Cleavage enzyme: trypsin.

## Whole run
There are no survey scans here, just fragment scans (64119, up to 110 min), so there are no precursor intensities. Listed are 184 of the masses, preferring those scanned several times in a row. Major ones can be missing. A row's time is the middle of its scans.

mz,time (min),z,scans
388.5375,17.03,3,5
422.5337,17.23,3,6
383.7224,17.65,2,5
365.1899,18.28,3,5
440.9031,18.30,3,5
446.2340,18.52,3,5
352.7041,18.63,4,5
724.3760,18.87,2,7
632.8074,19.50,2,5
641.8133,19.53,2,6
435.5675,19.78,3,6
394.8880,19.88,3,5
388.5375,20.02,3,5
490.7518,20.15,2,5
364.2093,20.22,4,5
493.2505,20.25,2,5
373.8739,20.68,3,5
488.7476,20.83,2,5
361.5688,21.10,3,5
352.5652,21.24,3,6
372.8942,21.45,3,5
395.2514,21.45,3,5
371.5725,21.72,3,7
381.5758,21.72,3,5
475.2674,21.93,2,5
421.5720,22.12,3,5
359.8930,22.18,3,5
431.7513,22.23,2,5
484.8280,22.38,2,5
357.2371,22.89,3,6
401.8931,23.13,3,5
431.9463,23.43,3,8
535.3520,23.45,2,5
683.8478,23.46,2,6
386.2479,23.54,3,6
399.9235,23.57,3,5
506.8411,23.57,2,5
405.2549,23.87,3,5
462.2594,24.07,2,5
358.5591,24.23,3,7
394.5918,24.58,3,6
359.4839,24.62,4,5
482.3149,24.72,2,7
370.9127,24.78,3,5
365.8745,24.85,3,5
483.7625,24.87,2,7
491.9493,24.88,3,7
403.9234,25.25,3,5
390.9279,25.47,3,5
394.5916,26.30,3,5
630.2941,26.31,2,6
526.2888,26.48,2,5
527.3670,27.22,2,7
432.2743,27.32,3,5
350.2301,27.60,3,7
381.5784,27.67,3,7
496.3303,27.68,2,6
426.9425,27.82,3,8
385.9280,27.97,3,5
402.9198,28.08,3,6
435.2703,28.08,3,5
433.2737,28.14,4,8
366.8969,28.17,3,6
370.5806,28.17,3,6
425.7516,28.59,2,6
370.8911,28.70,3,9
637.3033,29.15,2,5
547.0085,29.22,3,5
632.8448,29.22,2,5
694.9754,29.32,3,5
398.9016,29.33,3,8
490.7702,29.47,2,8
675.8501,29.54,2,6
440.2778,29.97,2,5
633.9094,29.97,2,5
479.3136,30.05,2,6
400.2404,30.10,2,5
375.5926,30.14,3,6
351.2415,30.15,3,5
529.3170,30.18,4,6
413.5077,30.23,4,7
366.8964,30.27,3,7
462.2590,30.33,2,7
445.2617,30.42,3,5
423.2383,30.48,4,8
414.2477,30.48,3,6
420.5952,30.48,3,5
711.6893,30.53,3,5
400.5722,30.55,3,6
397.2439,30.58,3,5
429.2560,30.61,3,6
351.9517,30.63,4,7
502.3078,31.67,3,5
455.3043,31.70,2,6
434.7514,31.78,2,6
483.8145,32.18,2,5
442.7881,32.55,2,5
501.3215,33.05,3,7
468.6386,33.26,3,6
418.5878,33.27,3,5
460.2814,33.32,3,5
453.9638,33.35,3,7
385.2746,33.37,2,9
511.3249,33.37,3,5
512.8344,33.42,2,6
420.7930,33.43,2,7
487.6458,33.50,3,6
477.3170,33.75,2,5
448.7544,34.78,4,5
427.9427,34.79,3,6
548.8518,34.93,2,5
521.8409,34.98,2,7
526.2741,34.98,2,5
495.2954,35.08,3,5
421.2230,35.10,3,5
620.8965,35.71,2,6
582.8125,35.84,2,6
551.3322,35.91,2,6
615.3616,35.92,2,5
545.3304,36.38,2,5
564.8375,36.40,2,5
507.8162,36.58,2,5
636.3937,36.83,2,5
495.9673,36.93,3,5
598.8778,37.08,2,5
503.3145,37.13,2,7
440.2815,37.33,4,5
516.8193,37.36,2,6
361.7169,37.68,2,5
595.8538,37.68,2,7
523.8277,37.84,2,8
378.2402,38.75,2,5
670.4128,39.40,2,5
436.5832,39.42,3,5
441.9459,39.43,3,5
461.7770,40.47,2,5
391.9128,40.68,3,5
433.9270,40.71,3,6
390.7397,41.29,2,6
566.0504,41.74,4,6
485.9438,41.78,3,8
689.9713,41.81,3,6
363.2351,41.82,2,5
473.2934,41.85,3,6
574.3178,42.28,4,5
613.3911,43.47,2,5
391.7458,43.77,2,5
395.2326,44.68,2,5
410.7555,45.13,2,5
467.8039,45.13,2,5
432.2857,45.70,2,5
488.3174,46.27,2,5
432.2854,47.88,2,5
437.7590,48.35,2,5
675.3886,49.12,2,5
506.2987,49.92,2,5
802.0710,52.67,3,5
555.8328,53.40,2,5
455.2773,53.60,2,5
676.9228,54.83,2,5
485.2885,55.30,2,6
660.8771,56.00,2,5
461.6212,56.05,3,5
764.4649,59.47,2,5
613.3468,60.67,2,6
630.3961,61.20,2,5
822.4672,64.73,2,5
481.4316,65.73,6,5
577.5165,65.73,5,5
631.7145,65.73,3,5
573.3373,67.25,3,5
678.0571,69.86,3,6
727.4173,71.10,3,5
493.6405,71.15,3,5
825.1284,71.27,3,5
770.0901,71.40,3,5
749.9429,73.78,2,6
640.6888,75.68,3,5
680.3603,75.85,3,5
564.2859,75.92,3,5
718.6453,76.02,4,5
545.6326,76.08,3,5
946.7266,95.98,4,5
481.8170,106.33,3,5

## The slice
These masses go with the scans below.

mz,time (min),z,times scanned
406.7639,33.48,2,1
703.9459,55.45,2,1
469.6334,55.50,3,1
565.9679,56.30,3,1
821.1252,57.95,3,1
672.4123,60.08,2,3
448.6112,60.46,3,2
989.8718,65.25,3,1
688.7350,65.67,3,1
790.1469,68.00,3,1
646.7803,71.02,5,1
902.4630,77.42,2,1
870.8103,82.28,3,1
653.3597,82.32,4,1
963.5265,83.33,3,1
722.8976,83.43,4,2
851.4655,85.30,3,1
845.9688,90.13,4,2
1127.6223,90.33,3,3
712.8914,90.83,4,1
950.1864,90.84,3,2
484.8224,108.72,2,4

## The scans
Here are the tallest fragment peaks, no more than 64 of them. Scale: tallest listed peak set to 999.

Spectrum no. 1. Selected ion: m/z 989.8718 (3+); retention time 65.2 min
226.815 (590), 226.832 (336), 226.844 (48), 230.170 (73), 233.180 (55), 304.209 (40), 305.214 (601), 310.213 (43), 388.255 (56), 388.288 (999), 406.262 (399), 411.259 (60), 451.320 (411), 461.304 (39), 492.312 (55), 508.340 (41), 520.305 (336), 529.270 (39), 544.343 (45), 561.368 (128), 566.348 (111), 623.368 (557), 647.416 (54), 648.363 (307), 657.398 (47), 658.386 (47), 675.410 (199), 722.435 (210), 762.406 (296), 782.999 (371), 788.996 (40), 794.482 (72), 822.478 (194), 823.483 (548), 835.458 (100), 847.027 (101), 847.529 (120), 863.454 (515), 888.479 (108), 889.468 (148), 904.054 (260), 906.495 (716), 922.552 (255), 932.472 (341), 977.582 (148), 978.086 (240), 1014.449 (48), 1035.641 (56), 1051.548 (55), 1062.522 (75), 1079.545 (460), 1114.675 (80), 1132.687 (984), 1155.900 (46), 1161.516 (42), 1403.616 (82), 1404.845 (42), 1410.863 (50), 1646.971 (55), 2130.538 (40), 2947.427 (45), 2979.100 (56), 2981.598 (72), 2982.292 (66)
Call: (tmtpro)-TNQNTC(triox)FNQK(tmtpro)PIVTVGDK(tmtpro)
Est. probability: 0.90
Other contenders: nothing close
Peak annotations:
  305.214 intact tag
  310.213 int. PIV
  406.262 b1
  411.259 int. PIVT
  451.320 y1
  492.312 a2
  520.305 b2
  561.368 int. QK(tmtpro)
  566.348 y2
  623.368 y3
  648.363 b3
  675.410 int. NQK(tmtpro)
  722.435 y4
  762.406 b4
  782.999 y9^2
  822.478 int. FNQK(tmtpro)
  823.483 y5
  835.458 a5
  847.027 y10^2
  847.529 y10^2 isotope
  863.454 b5
  904.054 y11^2
  922.552 y6
  977.582 y12^2
  978.086 y12^2 isotope
  1014.449 b6
  1035.641 y7
  1114.675 y8-18
  1132.687 y8
  1161.516 b7
  1403.616 b9

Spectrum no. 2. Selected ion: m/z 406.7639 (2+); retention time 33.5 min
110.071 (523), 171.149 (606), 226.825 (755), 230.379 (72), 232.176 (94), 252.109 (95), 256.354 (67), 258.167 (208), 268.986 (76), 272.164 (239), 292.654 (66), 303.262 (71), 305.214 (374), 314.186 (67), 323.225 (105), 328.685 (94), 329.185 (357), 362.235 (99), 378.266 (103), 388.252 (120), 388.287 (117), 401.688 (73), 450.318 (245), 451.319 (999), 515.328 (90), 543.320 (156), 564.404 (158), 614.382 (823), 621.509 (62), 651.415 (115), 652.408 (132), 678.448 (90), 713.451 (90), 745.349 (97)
Call: unassigned

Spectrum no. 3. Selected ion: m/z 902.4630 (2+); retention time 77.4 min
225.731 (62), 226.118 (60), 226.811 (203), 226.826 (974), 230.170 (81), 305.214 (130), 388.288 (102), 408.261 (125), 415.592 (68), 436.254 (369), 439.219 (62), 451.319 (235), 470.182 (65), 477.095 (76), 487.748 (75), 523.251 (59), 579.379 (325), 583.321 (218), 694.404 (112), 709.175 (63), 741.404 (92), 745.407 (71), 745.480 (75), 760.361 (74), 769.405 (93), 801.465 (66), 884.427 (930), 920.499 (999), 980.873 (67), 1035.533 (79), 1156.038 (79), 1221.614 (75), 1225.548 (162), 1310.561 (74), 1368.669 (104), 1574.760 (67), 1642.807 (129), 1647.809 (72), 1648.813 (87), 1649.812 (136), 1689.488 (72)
Call: (tmtpro)-MFWDPEDQK(tmtpro)
Est. probability: 0.99
Other contenders: nothing close
Peak annotations:
  305.214 intact tag
  408.261 a1
  436.254 b1
  451.319 y1
  579.379 y2
  583.321 b2
  694.404 y3
  741.404 a3
  769.405 b3
  884.427 b4
  920.499 y5
  1035.533 y6
  1221.614 y7
  1225.548 b7
  1368.669 y8

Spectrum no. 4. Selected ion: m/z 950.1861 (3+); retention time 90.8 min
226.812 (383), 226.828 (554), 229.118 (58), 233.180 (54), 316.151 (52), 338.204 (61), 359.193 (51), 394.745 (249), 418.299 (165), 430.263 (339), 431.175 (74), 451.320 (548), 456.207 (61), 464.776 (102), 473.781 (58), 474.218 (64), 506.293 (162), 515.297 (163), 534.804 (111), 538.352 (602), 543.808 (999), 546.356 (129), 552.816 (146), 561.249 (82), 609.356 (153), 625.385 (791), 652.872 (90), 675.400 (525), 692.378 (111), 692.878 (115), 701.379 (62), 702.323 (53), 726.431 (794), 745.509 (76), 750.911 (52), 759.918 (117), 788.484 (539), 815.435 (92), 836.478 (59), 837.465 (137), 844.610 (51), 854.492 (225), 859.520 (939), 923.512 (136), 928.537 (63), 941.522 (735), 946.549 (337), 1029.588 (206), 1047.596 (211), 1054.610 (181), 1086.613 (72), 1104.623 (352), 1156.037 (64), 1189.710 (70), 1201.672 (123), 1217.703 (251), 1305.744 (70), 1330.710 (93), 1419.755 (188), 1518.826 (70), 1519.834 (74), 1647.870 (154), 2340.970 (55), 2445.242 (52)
Call: (tmtpro)-LQELASTGLSDVEFLSQTSSK(tmtpro)
Est. probability: 0.99
Other contenders: nothing close
Peak annotations:
  229.118 int. VE
  316.151 int. LSD
  359.193 int. STGL
  418.299 b1
  431.175 int. SDVE
  451.320 y1
  538.352 y2
  546.356 b2
  625.385 y3
  675.400 b3
  726.431 y4
  788.484 b4
  836.478 y5-18
  837.465 y5-17
  854.492 y5
  859.520 b5
  923.512 y6-18
  928.537 b6-18
  941.522 y6
  946.549 b6
  1029.588 b7-18
  1047.596 b7
  1054.610 y7
  1086.613 b8-18
  1104.623 b8
  1189.710 a9
  1201.672 y8
  1217.703 b9
  1330.710 y9
  1419.755 b11
  1518.826 b12
  1519.834 b12 isotope
  1647.870 b13

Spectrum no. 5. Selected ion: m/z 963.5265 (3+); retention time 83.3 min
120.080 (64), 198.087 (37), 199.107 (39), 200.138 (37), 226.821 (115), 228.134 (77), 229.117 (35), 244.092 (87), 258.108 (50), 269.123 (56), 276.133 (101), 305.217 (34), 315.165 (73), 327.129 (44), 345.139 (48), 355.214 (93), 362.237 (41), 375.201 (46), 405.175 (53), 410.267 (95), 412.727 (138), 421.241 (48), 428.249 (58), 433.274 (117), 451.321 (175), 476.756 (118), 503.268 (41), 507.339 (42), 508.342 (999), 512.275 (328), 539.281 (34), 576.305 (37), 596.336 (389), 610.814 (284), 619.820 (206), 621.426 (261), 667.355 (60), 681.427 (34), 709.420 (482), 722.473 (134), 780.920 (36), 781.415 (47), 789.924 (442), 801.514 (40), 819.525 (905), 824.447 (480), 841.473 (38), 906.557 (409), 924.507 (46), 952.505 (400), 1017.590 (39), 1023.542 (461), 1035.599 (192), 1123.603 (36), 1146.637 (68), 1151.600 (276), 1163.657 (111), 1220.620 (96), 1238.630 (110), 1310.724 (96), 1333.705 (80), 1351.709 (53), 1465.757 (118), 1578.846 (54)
Call: (tmtpro)-GAYIDQAQSLNLFQESPTIGK(tmtpro)
Est. probability: 0.99
Other contenders: nothing close
Peak annotations:
  120.080 F immonium
  199.107 int. PT
  200.138 int. LN-28
  228.134 int. LN
  229.117 int. ID
  244.092 int. DQ
  258.108 int. QE
  276.133 int. FQ
  305.217 intact tag
  315.165 int. SLN
  327.129 int. QES-18
  345.139 int. QES
  362.237 b1
  375.201 int. NLF
  405.175 int. FQE
  410.267 y5^2
  428.249 int. SLNL
  433.274 b2
  451.321 y1
  508.342 y2
  596.336 b3
  621.426 y3
  681.427 a4
  709.420 b4
  722.473 y4
  801.514 y5-18
  819.525 y5
  824.447 b5
  906.557 y6
  924.507 y14-18^2
  952.505 b6
  1017.590 y7-18
  1023.542 b7
  1035.599 y7
  1123.603 a8
  1146.637 y8-17
  1151.600 b8
  1163.657 y8
  1220.620 b9-18
  1238.630 b9
  1310.724 y9
  1333.705 b10-18
  1351.709 b10
  1465.757 b11
  1578.846 b12

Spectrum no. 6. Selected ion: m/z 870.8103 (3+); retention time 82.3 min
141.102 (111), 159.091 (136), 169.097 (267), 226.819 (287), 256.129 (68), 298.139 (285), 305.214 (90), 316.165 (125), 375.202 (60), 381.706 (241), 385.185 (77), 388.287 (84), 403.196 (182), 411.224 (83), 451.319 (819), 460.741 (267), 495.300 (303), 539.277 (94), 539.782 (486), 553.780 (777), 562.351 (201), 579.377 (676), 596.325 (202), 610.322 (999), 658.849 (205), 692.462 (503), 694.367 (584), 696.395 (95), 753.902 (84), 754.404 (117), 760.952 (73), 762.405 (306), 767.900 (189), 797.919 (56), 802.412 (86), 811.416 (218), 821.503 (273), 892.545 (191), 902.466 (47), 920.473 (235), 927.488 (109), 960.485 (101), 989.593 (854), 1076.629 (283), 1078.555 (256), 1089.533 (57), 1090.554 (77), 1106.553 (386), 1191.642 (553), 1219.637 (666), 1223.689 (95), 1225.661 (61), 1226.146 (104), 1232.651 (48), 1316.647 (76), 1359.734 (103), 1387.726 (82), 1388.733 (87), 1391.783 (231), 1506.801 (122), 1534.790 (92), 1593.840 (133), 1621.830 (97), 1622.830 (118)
Call: (tmtpro)-RGEDASWLPAFSPAELQK(tmtpro)
Est. probability: 0.99
Other contenders: nothing close
Peak annotations:
  141.102 int. PA-28
  159.091 W immonium
  169.097 int. PA
  256.129 int. SPA
  298.139 int. PAE
  305.214 intact tag
  316.165 int. PAF
  381.706 b4^2
  403.196 int. PAFS
  411.224 int. PAEL
  451.319 y1
  460.741 b6^2
  495.300 y6^2
  553.780 b7^2
  562.351 y2-17
  579.377 y2
  610.322 b8^2
  658.849 b9^2
  692.462 y3
  694.367 b10^2
  696.395 y10^2
  762.405 b4
  767.900 b11^2
  802.412 b12-18^2
  811.416 b12^2
  821.503 y4
  892.545 y5
  902.466 b6-18
  920.473 b6
  989.593 y6
  1076.629 y7
  1078.555 a7
  1089.533 b7-17
  1106.553 b7
  1191.642 a8
  1219.637 b8
  1223.689 y8
  1359.734 a10
  1387.726 b10
  1388.733 b10 isotope
  1391.783 y10
  1506.801 a11
  1534.790 b11
  1593.840 a12
  1621.830 b12
  1622.830 b12 isotope

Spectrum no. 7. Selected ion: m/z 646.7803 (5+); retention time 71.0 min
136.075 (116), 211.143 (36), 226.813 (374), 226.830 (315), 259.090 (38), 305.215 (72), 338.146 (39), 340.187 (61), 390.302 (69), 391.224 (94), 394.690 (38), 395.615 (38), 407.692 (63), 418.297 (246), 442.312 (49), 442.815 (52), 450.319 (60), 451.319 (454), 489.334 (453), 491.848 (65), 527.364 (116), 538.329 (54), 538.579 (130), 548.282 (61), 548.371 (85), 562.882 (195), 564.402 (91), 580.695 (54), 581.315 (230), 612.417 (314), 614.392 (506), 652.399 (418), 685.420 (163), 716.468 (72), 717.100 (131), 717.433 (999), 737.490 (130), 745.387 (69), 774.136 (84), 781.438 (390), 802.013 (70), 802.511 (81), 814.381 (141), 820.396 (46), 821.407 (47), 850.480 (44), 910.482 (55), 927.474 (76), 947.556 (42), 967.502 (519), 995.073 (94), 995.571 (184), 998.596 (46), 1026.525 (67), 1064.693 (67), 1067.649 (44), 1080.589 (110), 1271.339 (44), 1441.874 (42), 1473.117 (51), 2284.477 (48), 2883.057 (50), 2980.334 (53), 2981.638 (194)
Call: (tmtpro)-IAYEEGLPLEAHEHIVAAVK(tmtpro)K(tmtpro)
Est. probability: 0.99
Other contenders: nothing close
Peak annotations:
  136.075 Y immonium
  211.143 int. LP
  259.090 int. EE
  305.215 intact tag
  338.146 int. EAH
  340.187 int. PLE
  390.302 a1
  418.297 b1
  442.312 y2^2
  442.815 y2^2 isotope
  451.319 y1
  489.334 b2
  491.848 y3^2
  527.364 y4^2
  548.282 int. PLEAH
  562.882 y5^2
  580.695 y10^3
  612.417 y6^2
  652.399 b3
  717.433 y14^3
  737.490 y8^2
  774.136 y16^3
  781.438 b4
  802.013 y9^2
  802.511 y9^2 isotope
  910.482 b5
  967.502 b6
  1080.589 b7

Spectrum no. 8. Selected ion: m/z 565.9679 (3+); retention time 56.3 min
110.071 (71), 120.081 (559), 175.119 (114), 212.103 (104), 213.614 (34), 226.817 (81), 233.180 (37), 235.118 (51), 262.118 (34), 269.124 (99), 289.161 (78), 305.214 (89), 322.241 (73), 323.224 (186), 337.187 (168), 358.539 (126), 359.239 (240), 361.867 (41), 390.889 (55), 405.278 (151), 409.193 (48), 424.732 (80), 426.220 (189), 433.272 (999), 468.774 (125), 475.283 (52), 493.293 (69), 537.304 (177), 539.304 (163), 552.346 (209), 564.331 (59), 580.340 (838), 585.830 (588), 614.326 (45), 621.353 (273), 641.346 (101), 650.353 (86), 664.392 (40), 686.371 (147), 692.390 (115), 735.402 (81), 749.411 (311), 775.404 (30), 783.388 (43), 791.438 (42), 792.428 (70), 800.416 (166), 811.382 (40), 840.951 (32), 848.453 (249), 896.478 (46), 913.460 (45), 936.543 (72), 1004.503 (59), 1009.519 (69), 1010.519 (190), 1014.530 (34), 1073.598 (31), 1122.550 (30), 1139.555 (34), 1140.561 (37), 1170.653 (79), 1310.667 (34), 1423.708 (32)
Call: (tmtpro)-TSAGAGFNFIHNR
Est. probability: 0.99
Other contenders: nothing close
Peak annotations:
  110.071 H immonium
  120.081 F immonium
  175.119 y1
  213.614 y3^2
  289.161 y2
  305.214 intact tag
  409.193 y3-17
  426.220 y3
  475.283 b2-18
  493.293 b2
  539.304 y4
  564.331 b3
  621.353 b4
  664.392 a5
  686.371 y5
  692.390 b5
  749.411 b6
  783.388 y6-17
  800.416 y6
  896.478 b7
  1004.503 y8
  1010.519 b8
  1140.561 b9-17

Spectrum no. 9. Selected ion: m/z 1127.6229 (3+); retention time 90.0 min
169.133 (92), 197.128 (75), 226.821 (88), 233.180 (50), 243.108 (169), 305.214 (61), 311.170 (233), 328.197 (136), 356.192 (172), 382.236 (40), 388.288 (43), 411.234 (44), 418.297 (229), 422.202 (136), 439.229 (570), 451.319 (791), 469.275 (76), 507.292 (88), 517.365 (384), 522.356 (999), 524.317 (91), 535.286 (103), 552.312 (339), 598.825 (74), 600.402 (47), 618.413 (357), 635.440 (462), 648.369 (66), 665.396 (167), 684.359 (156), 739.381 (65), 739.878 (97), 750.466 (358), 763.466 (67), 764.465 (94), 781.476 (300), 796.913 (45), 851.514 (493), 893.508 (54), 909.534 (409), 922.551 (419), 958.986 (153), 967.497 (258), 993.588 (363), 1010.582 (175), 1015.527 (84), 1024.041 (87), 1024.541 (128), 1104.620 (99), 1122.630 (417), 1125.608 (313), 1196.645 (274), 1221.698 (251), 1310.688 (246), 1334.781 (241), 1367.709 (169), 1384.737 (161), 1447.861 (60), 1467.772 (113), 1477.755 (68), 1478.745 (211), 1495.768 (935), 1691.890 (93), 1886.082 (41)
Call: (tmtpro)-LVTYQTDANGQPVNQILVEAATDIAK(tmtpro)
Est. probability: 0.99
Other contenders: nothing close
Peak annotations:
  169.133 int. PV-28
  197.128 int. PV
  243.108 int. NQ
  305.214 intact tag
  311.170 int. PVN
  356.192 int. NQI
  418.297 b1
  439.229 int. QPVN
  451.319 y1
  469.275 int. NQIL
  517.365 b2
  522.356 y2
  552.312 int. PVNQI
  600.402 b3-18
  618.413 b3
  635.440 y3
  665.396 int. PVNQIL
  750.466 y4
  763.466 b4-18
  781.476 b4
  851.514 y5
  909.534 b5
  922.551 y6
  993.588 y7
  1010.582 b6
  1104.620 y8-18
  1122.630 y8
  1125.608 b7
  1196.645 b8
  1221.698 y9
  1310.688 b9
  1334.781 y10
  1367.709 b10
  1447.861 y11
  1467.772 a11
  1477.755 b11-18
  1478.745 b11-17
  1495.768 b11
  1691.890 b13
  1886.082 y15

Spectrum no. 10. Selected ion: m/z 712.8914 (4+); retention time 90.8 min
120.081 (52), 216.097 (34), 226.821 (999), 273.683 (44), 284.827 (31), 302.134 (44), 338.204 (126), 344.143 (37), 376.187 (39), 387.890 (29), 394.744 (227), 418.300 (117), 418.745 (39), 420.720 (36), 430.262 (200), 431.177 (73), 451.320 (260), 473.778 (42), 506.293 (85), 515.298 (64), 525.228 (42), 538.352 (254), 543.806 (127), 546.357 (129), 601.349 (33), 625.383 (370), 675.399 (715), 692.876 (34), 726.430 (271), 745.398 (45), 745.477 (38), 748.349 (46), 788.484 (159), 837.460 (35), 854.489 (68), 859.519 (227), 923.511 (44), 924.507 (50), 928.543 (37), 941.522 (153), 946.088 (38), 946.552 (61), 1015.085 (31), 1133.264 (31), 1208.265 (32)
Same neutral mass as scan 4, in a different charge state and at about the same time. Shared peaks include that scan's b5, b6, y1, y2, y3, y4, y5 and y6.
Call: (tmtpro)-LQELASTGLSDVEFLSQTSSK(tmtpro)
Est. probability: 0.99
Other contenders: nothing close
Peak annotations:
  120.081 F immonium
  216.097 int. SQ
  302.134 int. SDV
  344.143 int. DVE
  376.187 int. VEF
  418.300 b1
  418.745 y5-18^2
  431.177 int. SDVE
  451.320 y1
  538.352 y2
  546.357 b2
  625.383 y3
  675.399 b3
  726.430 y4
  788.484 b4
  837.460 y5-17
  854.489 y5
  859.519 b5
  923.511 y6-18
  924.507 y6-18 isotope
  928.543 b6-18
  941.522 y6
  946.552 b6

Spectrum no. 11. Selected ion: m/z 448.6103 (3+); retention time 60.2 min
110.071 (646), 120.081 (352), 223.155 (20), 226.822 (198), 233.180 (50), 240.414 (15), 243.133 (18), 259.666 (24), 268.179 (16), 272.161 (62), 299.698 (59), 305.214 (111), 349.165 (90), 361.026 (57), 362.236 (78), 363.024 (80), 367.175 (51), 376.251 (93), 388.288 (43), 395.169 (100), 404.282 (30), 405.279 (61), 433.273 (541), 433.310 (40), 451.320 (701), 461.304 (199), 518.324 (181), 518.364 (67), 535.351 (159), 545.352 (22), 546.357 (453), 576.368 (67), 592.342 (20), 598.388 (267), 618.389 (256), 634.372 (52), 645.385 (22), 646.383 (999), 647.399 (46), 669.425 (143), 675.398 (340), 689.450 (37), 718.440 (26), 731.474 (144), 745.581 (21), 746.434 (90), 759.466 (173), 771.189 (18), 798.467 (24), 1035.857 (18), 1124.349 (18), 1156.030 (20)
Call: (tmtpro)-AAVEAFK(tmtpro)
Est. probability: 0.98
Other contenders: nothing close
Peak annotations:
  120.081 F immonium
  299.698 y2^2
  305.214 intact tag
  376.251 b1
  433.310 y1-18
  451.320 y1
  518.364 a3
  546.357 b3
  598.388 y2
  669.425 y3
  675.398 b4
  718.440 a5
  746.434 b5
  798.467 y4

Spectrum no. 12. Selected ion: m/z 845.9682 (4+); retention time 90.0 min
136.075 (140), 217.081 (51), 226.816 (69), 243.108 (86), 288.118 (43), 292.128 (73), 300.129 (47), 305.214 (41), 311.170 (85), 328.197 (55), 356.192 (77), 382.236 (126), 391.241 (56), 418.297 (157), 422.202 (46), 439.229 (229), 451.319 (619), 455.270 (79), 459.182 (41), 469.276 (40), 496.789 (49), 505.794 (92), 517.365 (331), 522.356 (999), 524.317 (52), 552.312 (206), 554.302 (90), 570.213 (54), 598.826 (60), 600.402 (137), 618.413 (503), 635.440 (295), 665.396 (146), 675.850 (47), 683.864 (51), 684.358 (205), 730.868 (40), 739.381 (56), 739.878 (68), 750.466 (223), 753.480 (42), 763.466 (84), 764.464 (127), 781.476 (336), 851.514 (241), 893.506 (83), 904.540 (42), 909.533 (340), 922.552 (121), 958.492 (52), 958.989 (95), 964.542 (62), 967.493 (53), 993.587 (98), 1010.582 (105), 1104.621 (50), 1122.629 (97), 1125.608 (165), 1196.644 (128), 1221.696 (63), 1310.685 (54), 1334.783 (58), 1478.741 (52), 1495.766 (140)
Same neutral mass as scan 9, at another charge and at about the same time. The peaks in common include that scan's y3, y4, y5, y6, y7, y8, y9 and y10.
Call: (tmtpro)-LVTYQTDANGQPVNQILVEAATDIAK(tmtpro)
Est. probability: 0.99
Other contenders: nothing close
Peak annotations:
  136.075 Y immonium
  217.081 int. TD
  243.108 int. NQ
  288.118 int. TDA
  292.128 int. YQ
  300.129 int. NGQ
  305.214 intact tag
  311.170 int. PVN
  356.192 int. NQI
  418.297 b1
  439.229 int. QPVN
  451.319 y1
  469.276 int. NQIL
  517.365 b2
  522.356 y2
  552.312 int. PVNQI
  600.402 b3-18
  618.413 b3
  635.440 y3
  665.396 int. PVNQIL
  750.466 y4
  753.480 a4
  763.466 b4-18
  781.476 b4
  851.514 y5
  904.540 y6-18
  909.533 b5
  922.552 y6
  993.587 y7
  1010.582 b6
  1104.621 y8-18
  1122.629 y8
  1125.608 b7
  1196.644 b8
  1221.696 y9
  1310.685 b9
  1334.783 y10
  1478.741 b11-17
  1495.766 b11

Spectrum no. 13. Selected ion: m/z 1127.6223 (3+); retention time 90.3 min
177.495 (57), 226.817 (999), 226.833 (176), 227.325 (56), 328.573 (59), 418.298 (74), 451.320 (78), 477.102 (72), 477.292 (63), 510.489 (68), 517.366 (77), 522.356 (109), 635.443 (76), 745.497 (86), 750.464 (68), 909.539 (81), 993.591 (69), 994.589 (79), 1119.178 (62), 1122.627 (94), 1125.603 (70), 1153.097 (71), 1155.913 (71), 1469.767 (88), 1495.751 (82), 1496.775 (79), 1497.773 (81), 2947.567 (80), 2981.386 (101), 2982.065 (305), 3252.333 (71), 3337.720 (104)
The same neutral mass as scan 12, in a different charge state and at about the same time. Recurring here: that scan's b7, b11, y1, y2, y3, y4, y7 and y8.
Call: (tmtpro)-LVTYQTDANGQPVNQILVEAATDIAK(tmtpro)
Est. probability: 0.90
Other contenders: nothing close
Peak annotations:
  418.298 b1
  451.320 y1
  517.366 b2
  522.356 y2
  635.443 y3
  750.464 y4
  909.539 b5
  993.591 y7
  994.589 y7 isotope
  1122.627 y8
  1125.603 b7
  1495.751 b11

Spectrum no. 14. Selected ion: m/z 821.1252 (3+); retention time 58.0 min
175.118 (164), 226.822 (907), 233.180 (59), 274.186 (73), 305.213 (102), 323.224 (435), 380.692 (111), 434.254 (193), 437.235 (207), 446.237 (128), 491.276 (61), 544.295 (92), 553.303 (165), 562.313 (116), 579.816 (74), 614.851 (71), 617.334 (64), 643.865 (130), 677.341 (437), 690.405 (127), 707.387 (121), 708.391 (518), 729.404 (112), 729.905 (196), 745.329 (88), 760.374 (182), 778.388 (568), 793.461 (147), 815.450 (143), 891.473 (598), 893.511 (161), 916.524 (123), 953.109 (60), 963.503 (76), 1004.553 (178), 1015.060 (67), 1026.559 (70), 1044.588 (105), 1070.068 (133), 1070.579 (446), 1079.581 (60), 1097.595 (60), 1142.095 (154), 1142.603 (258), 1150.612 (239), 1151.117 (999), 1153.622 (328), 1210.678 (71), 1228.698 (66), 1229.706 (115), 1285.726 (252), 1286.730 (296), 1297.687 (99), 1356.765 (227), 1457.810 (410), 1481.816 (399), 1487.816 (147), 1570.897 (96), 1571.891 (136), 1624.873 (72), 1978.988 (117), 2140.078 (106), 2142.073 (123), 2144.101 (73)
Call: (tmtpro)-LTGIDAETIRGLARQMAANR
Est. probability: 0.45
Other contenders: nothing close
Peak annotations:
  175.118 y1
  305.213 intact tag
  544.295 y10^2
  729.404 y13^2
  729.905 y13^2 isotope
  815.450 parent-17^3
  963.503 y18-17^2
  1004.553 b7
  1356.765 y12
  1457.810 y13

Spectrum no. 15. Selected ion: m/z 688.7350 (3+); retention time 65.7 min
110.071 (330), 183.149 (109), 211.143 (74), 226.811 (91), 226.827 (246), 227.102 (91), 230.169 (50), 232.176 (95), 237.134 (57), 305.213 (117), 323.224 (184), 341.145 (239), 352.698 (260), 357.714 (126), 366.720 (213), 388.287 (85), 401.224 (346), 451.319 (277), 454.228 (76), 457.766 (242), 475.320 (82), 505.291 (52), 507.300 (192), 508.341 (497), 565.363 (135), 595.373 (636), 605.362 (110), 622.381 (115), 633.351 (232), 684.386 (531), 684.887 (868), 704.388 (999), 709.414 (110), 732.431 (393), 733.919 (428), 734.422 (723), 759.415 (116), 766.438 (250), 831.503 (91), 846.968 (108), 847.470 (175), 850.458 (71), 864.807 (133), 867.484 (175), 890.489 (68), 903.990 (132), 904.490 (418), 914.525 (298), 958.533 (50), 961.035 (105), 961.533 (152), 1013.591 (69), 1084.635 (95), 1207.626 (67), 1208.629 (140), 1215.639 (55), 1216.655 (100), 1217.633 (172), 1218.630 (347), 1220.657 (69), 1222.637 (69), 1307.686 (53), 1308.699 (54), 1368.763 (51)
Call: (tmtpro)-EAQAPIVAITGSNGK(tmtpro)
Est. probability: 0.99
Other contenders: nothing close
Peak annotations:
  305.213 intact tag
  451.319 y1
  505.291 b2
  508.341 y2
  605.362 a3
  622.381 y3
  633.351 b3
  704.388 b4
  709.414 y4
  766.438 y5
  850.458 y6-17
  867.484 y6
  914.525 b6
  1013.591 b7
  1084.635 b8

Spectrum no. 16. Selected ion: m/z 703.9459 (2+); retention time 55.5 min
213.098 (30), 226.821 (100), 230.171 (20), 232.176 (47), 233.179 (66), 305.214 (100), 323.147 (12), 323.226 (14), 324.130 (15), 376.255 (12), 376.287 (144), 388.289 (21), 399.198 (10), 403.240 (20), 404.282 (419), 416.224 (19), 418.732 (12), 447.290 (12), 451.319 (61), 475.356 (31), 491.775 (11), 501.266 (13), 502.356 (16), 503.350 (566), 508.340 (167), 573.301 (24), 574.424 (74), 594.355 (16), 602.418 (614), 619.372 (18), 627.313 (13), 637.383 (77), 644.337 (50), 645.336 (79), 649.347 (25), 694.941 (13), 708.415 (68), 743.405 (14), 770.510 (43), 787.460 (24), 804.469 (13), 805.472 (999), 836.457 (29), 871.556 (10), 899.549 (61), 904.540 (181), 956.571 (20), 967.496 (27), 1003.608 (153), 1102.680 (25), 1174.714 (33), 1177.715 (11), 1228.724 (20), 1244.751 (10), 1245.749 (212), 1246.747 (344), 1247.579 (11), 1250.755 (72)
Call: (tmtpro)-VVVPAEGK(tmtpro)
Est. probability: 0.99
Other contenders: nothing close
Peak annotations:
  305.214 intact tag
  376.287 a1
  403.240 y5^2
  404.282 b1
  451.319 y1
  475.356 a2
  503.350 b2
  508.340 y2
  574.424 a3
  602.418 b3
  619.372 y3-18
  637.383 y3
  694.941 parent-18^2
  708.415 y4
  770.510 b5
  787.460 y5-18
  805.472 y5
  871.556 a6
  899.549 b6
  904.540 y6
  956.571 b7
  1003.608 y7

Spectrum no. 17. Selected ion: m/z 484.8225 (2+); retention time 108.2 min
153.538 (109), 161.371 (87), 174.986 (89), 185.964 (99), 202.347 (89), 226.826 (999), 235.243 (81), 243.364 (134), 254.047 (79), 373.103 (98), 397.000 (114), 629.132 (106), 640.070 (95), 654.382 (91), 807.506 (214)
Call: no peptide assigned

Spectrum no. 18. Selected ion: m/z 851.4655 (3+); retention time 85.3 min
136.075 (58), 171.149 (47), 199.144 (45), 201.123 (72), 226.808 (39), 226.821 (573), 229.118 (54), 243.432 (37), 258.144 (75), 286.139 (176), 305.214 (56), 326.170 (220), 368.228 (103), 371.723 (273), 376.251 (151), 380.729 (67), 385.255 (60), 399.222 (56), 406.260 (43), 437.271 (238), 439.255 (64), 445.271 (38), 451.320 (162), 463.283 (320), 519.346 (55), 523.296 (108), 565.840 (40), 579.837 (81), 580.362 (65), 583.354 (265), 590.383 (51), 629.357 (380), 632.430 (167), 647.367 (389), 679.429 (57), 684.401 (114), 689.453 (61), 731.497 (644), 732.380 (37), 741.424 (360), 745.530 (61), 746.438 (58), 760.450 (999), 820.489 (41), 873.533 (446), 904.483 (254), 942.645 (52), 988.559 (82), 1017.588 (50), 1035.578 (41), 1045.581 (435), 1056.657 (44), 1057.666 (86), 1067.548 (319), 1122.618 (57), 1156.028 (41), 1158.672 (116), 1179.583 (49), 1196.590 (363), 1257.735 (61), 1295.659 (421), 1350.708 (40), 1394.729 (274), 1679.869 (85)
Call: (tmtpro)-ASPSLLDGIVVEYYGTPTPLR
Est. probability: 0.99
Other contenders: nothing close
Peak annotations:
  136.075 Y immonium
  171.149 int. VV-28
  199.144 int. VV
  201.123 int. SL
  229.118 int. LD
  286.139 int. LDG
  305.214 intact tag
  368.228 y3-17
  376.251 b1
  385.255 y3
  399.222 int. LLDG
  445.271 b2-18
  463.283 b2
  583.354 y5
  629.357 b4-18
  647.367 b4
  684.401 y6
  741.424 y7
  760.450 b5
  873.533 b6
  904.483 y8
  988.559 b7
  1017.588 a8
  1045.581 b8
  1067.548 y9
  1158.672 b9
  1196.590 y10
  1257.735 b10
  1295.659 y11
  1394.729 y12
  1679.869 y15

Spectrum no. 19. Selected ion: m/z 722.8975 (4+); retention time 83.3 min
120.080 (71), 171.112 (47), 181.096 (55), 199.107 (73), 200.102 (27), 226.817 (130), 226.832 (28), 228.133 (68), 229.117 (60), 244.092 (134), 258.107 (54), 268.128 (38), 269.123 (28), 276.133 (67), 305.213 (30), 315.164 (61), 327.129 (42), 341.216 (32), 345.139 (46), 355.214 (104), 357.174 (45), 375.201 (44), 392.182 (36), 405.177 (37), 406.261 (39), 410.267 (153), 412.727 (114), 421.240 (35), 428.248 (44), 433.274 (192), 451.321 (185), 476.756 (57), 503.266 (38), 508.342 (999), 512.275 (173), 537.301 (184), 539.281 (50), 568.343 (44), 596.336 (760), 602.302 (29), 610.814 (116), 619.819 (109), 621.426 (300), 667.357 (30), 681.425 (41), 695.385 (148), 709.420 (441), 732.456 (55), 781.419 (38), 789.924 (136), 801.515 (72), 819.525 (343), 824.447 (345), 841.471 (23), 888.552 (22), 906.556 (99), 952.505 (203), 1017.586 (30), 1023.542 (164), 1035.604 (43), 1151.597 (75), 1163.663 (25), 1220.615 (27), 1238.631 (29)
The same neutral mass as scan 5, at another charge and at about the same time. Recurring here: that scan's y1, y2, y3, y5, y5^2, y6, y7 and y8.
Call: (tmtpro)-GAYIDQAQSLNLFQESPTIGK(tmtpro)
Est. probability: 0.99
Other contenders: nothing close
Peak annotations:
  120.080 F immonium
  171.112 int. IG
  181.096 int. PT-18
  199.107 int. PT
  200.102 int. QA
  228.133 int. LN
  229.117 int. ID
  244.092 int. DQ
  258.107 int. QE
  276.133 int. FQ
  305.213 intact tag
  315.164 int. SLN
  327.129 int. QES-18
  341.216 int. LNL
  345.139 int. QES
  357.174 int. IDQ
  375.201 int. NLF
  392.182 int. YID
  405.177 int. FQE
  410.267 y5^2
  428.248 int. SLNL
  433.274 b2
  451.321 y1
  508.342 y2
  568.343 a3
  596.336 b3
  621.426 y3
  681.425 a4
  709.420 b4
  801.515 y5-18
  819.525 y5
  824.447 b5
  888.552 y6-18
  906.556 y6
  952.505 b6
  1017.586 y7-18
  1023.542 b7
  1035.604 y7
  1151.597 b8
  1163.663 y8
  1220.615 b9-18
  1238.631 b9

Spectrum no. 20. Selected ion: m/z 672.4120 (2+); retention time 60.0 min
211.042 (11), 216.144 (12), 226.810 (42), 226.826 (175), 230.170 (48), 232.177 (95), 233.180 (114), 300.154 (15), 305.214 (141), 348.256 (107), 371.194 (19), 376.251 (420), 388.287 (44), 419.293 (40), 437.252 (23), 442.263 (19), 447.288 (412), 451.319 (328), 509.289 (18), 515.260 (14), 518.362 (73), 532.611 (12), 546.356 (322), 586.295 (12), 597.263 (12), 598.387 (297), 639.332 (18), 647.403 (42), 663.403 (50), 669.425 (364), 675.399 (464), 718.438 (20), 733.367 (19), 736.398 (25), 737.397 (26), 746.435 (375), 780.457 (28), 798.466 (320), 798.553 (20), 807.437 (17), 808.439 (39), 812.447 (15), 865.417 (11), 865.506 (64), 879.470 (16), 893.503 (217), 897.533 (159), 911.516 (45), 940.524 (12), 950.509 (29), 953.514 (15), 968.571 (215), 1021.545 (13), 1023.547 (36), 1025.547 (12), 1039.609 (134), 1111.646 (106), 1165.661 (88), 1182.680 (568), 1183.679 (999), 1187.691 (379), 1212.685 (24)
The same neutral mass as scan 11, at another charge and at about the same time. The peaks in common include that scan's b1, b3, b4, b5, y1, y2, y3 and y4.
Call: (tmtpro)-AAVEAFK(tmtpro)
Est. probability: 0.99
Other contenders: nothing close
Peak annotations:
  300.154 int. AVE
  305.214 intact tag
  348.256 a1
  371.194 int. AVEA
  376.251 b1
  419.293 a2
  447.288 b2
  451.319 y1
  518.362 a3
  546.356 b3
  598.387 y2
  647.403 a4
  663.403 parent-18^2
  669.425 y3
  675.399 b4
  718.438 a5
  746.435 b5
  780.457 y4-18
  798.466 y4
  865.506 a6
  893.503 b6
  897.533 y5
  968.571 y6

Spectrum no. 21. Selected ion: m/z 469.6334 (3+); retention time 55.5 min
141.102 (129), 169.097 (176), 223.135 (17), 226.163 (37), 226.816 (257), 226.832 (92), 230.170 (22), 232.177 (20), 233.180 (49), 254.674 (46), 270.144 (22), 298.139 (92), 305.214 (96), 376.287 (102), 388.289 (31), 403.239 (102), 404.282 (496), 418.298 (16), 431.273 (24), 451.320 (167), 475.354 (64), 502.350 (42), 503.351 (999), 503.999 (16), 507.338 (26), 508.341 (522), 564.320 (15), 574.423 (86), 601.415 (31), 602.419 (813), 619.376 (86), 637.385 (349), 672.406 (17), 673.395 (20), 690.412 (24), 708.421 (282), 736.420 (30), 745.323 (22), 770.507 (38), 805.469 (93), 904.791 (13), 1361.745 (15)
The same neutral mass as scan 16, in a different charge state and at about the same time. Shared peaks include that scan's b3, b5, y1, y2, y3, y4, y5 and y5^2.
Call: (tmtpro)-VVVPAEGK(tmtpro)
Est. probability: 0.99
Other contenders: nothing close
Peak annotations:
  141.102 int. PA-28
  169.097 int. PA
  226.163 y1^2
  254.674 y2^2
  298.139 int. PAE
  305.214 intact tag
  376.287 a1
  403.239 y5^2
  404.282 b1
  451.320 y1
  475.354 a2
  503.351 b2
  508.341 y2
  574.423 a3
  602.419 b3
  619.376 y3-18
  637.385 y3
  690.412 y4-18
  708.421 y4
  770.507 b5
  805.469 y5

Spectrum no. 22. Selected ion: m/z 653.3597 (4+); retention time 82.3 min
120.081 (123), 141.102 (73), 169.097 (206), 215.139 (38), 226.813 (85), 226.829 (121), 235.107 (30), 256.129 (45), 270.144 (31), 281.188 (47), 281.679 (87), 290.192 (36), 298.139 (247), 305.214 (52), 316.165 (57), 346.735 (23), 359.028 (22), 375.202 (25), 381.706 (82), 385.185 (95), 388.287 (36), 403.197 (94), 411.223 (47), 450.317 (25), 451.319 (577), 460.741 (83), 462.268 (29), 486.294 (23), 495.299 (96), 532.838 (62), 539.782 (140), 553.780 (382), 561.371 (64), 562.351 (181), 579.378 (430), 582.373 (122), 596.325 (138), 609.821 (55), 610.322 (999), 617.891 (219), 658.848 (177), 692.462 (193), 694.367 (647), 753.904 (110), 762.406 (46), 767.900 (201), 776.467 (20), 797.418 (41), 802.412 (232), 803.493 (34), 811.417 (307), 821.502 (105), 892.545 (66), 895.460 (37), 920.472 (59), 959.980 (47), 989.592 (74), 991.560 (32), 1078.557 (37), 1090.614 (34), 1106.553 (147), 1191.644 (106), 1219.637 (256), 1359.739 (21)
Same neutral mass as scan 6, in a different charge state and at about the same time. Recurring here: scan 6's b12^2, y1, y2, y3, y4, y5, y6 and y6^2.
Call: (tmtpro)-RGEDASWLPAFSPAELQK(tmtpro)
Est. probability: 0.99
Other contenders: nothing close
Peak annotations:
  120.081 F immonium
  141.102 int. PA-28
  169.097 int. PA
  235.107 int. FS
  256.129 int. SPA
  281.679 y2-17^2
  290.192 y2^2
  298.139 int. PAE
  305.214 intact tag
  316.165 int. PAF
  346.735 y3^2
  381.706 b4^2
  403.197 int. PAFS
  411.223 int. PAEL
  451.319 y1
  460.741 b6^2
  486.294 y6-18^2
  495.299 y6^2
  553.780 b7^2
  561.371 y2-18
  562.351 y2-17
  579.378 y2
  610.322 b8^2
  658.848 b9^2
  692.462 y3
  694.367 b10^2
  762.406 b4
  767.900 b11^2
  802.412 b12-18^2
  803.493 y4-18
  811.417 b12^2
  821.502 y4
  892.545 y5
  895.460 b14^2
  920.472 b6
  959.980 b15^2
  989.592 y6
  1078.557 a7
  1106.553 b7
  1191.644 a8
  1219.637 b8

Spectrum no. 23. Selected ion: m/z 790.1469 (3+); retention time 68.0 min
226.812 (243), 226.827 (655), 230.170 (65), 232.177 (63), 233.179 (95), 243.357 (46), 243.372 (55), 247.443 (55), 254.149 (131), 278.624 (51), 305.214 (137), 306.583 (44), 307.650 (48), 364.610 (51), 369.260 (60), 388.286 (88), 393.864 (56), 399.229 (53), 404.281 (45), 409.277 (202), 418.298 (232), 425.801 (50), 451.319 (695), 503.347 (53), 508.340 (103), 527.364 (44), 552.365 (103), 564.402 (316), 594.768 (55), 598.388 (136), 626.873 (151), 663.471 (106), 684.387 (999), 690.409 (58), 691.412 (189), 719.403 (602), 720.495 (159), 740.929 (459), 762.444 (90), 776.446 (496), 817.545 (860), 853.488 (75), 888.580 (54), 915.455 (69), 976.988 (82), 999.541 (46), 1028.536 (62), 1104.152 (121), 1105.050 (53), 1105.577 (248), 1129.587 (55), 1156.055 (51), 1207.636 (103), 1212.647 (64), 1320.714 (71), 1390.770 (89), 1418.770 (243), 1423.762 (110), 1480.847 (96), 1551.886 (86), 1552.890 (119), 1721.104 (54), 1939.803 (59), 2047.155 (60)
Call: (tmtpro)-K(tmtpro)ITQ(deam)GDDLAPGVLK(tmtpro)
Est. probability: 0.90
Other contenders: nothing close
Peak annotations:
  254.149 int. PGV
  305.214 intact tag
  369.260 b1^2
  409.277 y5^2
  425.801 b2^2
  451.319 y1
  564.402 y2
  626.873 b6^2
  663.471 y3
  684.387 b7^2
  720.495 y4
  740.929 b8^2
  776.446 b9^2
  817.545 y5
  853.488 b11^2
  888.580 y6
  1480.847 b8
  1551.886 b9
  1552.890 b9 isotope

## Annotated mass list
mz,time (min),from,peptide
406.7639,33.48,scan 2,not assigned
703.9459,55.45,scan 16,(tmtpro)-VVVPAEGK(tmtpro)
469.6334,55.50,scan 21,(tmtpro)-VVVPAEGK(tmtpro)
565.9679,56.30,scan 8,(tmtpro)-TSAGAGFNFIHNR
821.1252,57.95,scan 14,(tmtpro)-LTGIDAETIRGLARQMAANR (only a guess)
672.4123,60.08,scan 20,(tmtpro)-AAVEAFK(tmtpro)
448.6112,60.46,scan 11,(tmtpro)-AAVEAFK(tmtpro)
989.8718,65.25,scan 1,(tmtpro)-TNQNTC(triox)FNQK(tmtpro)PIVTVGDK(tmtpro)
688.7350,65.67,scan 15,(tmtpro)-EAQAPIVAITGSNGK(tmtpro)
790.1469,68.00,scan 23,(tmtpro)-K(tmtpro)ITQ(deam)GDDLAPGVLK(tmtpro)
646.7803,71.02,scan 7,(tmtpro)-IAYEEGLPLEAHEHIVAAVK(tmtpro)K(tmtpro)
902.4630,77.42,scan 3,(tmtpro)-MFWDPEDQK(tmtpro)
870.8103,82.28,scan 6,(tmtpro)-RGEDASWLPAFSPAELQK(tmtpro)
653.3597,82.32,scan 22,(tmtpro)-RGEDASWLPAFSPAELQK(tmtpro)
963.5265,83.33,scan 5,(tmtpro)-GAYIDQAQSLNLFQESPTIGK(tmtpro)
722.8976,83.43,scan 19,(tmtpro)-GAYIDQAQSLNLFQESPTIGK(tmtpro)
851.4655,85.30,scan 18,(tmtpro)-ASPSLLDGIVVEYYGTPTPLR
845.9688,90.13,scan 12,(tmtpro)-LVTYQTDANGQPVNQILVEAATDIAK(tmtpro)
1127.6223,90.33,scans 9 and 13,(tmtpro)-LVTYQTDANGQPVNQILVEAATDIAK(tmtpro)
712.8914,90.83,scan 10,(tmtpro)-LQELASTGLSDVEFLSQTSSK(tmtpro)
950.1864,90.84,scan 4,(tmtpro)-LQELASTGLSDVEFLSQTSSK(tmtpro)
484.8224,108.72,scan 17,not assigned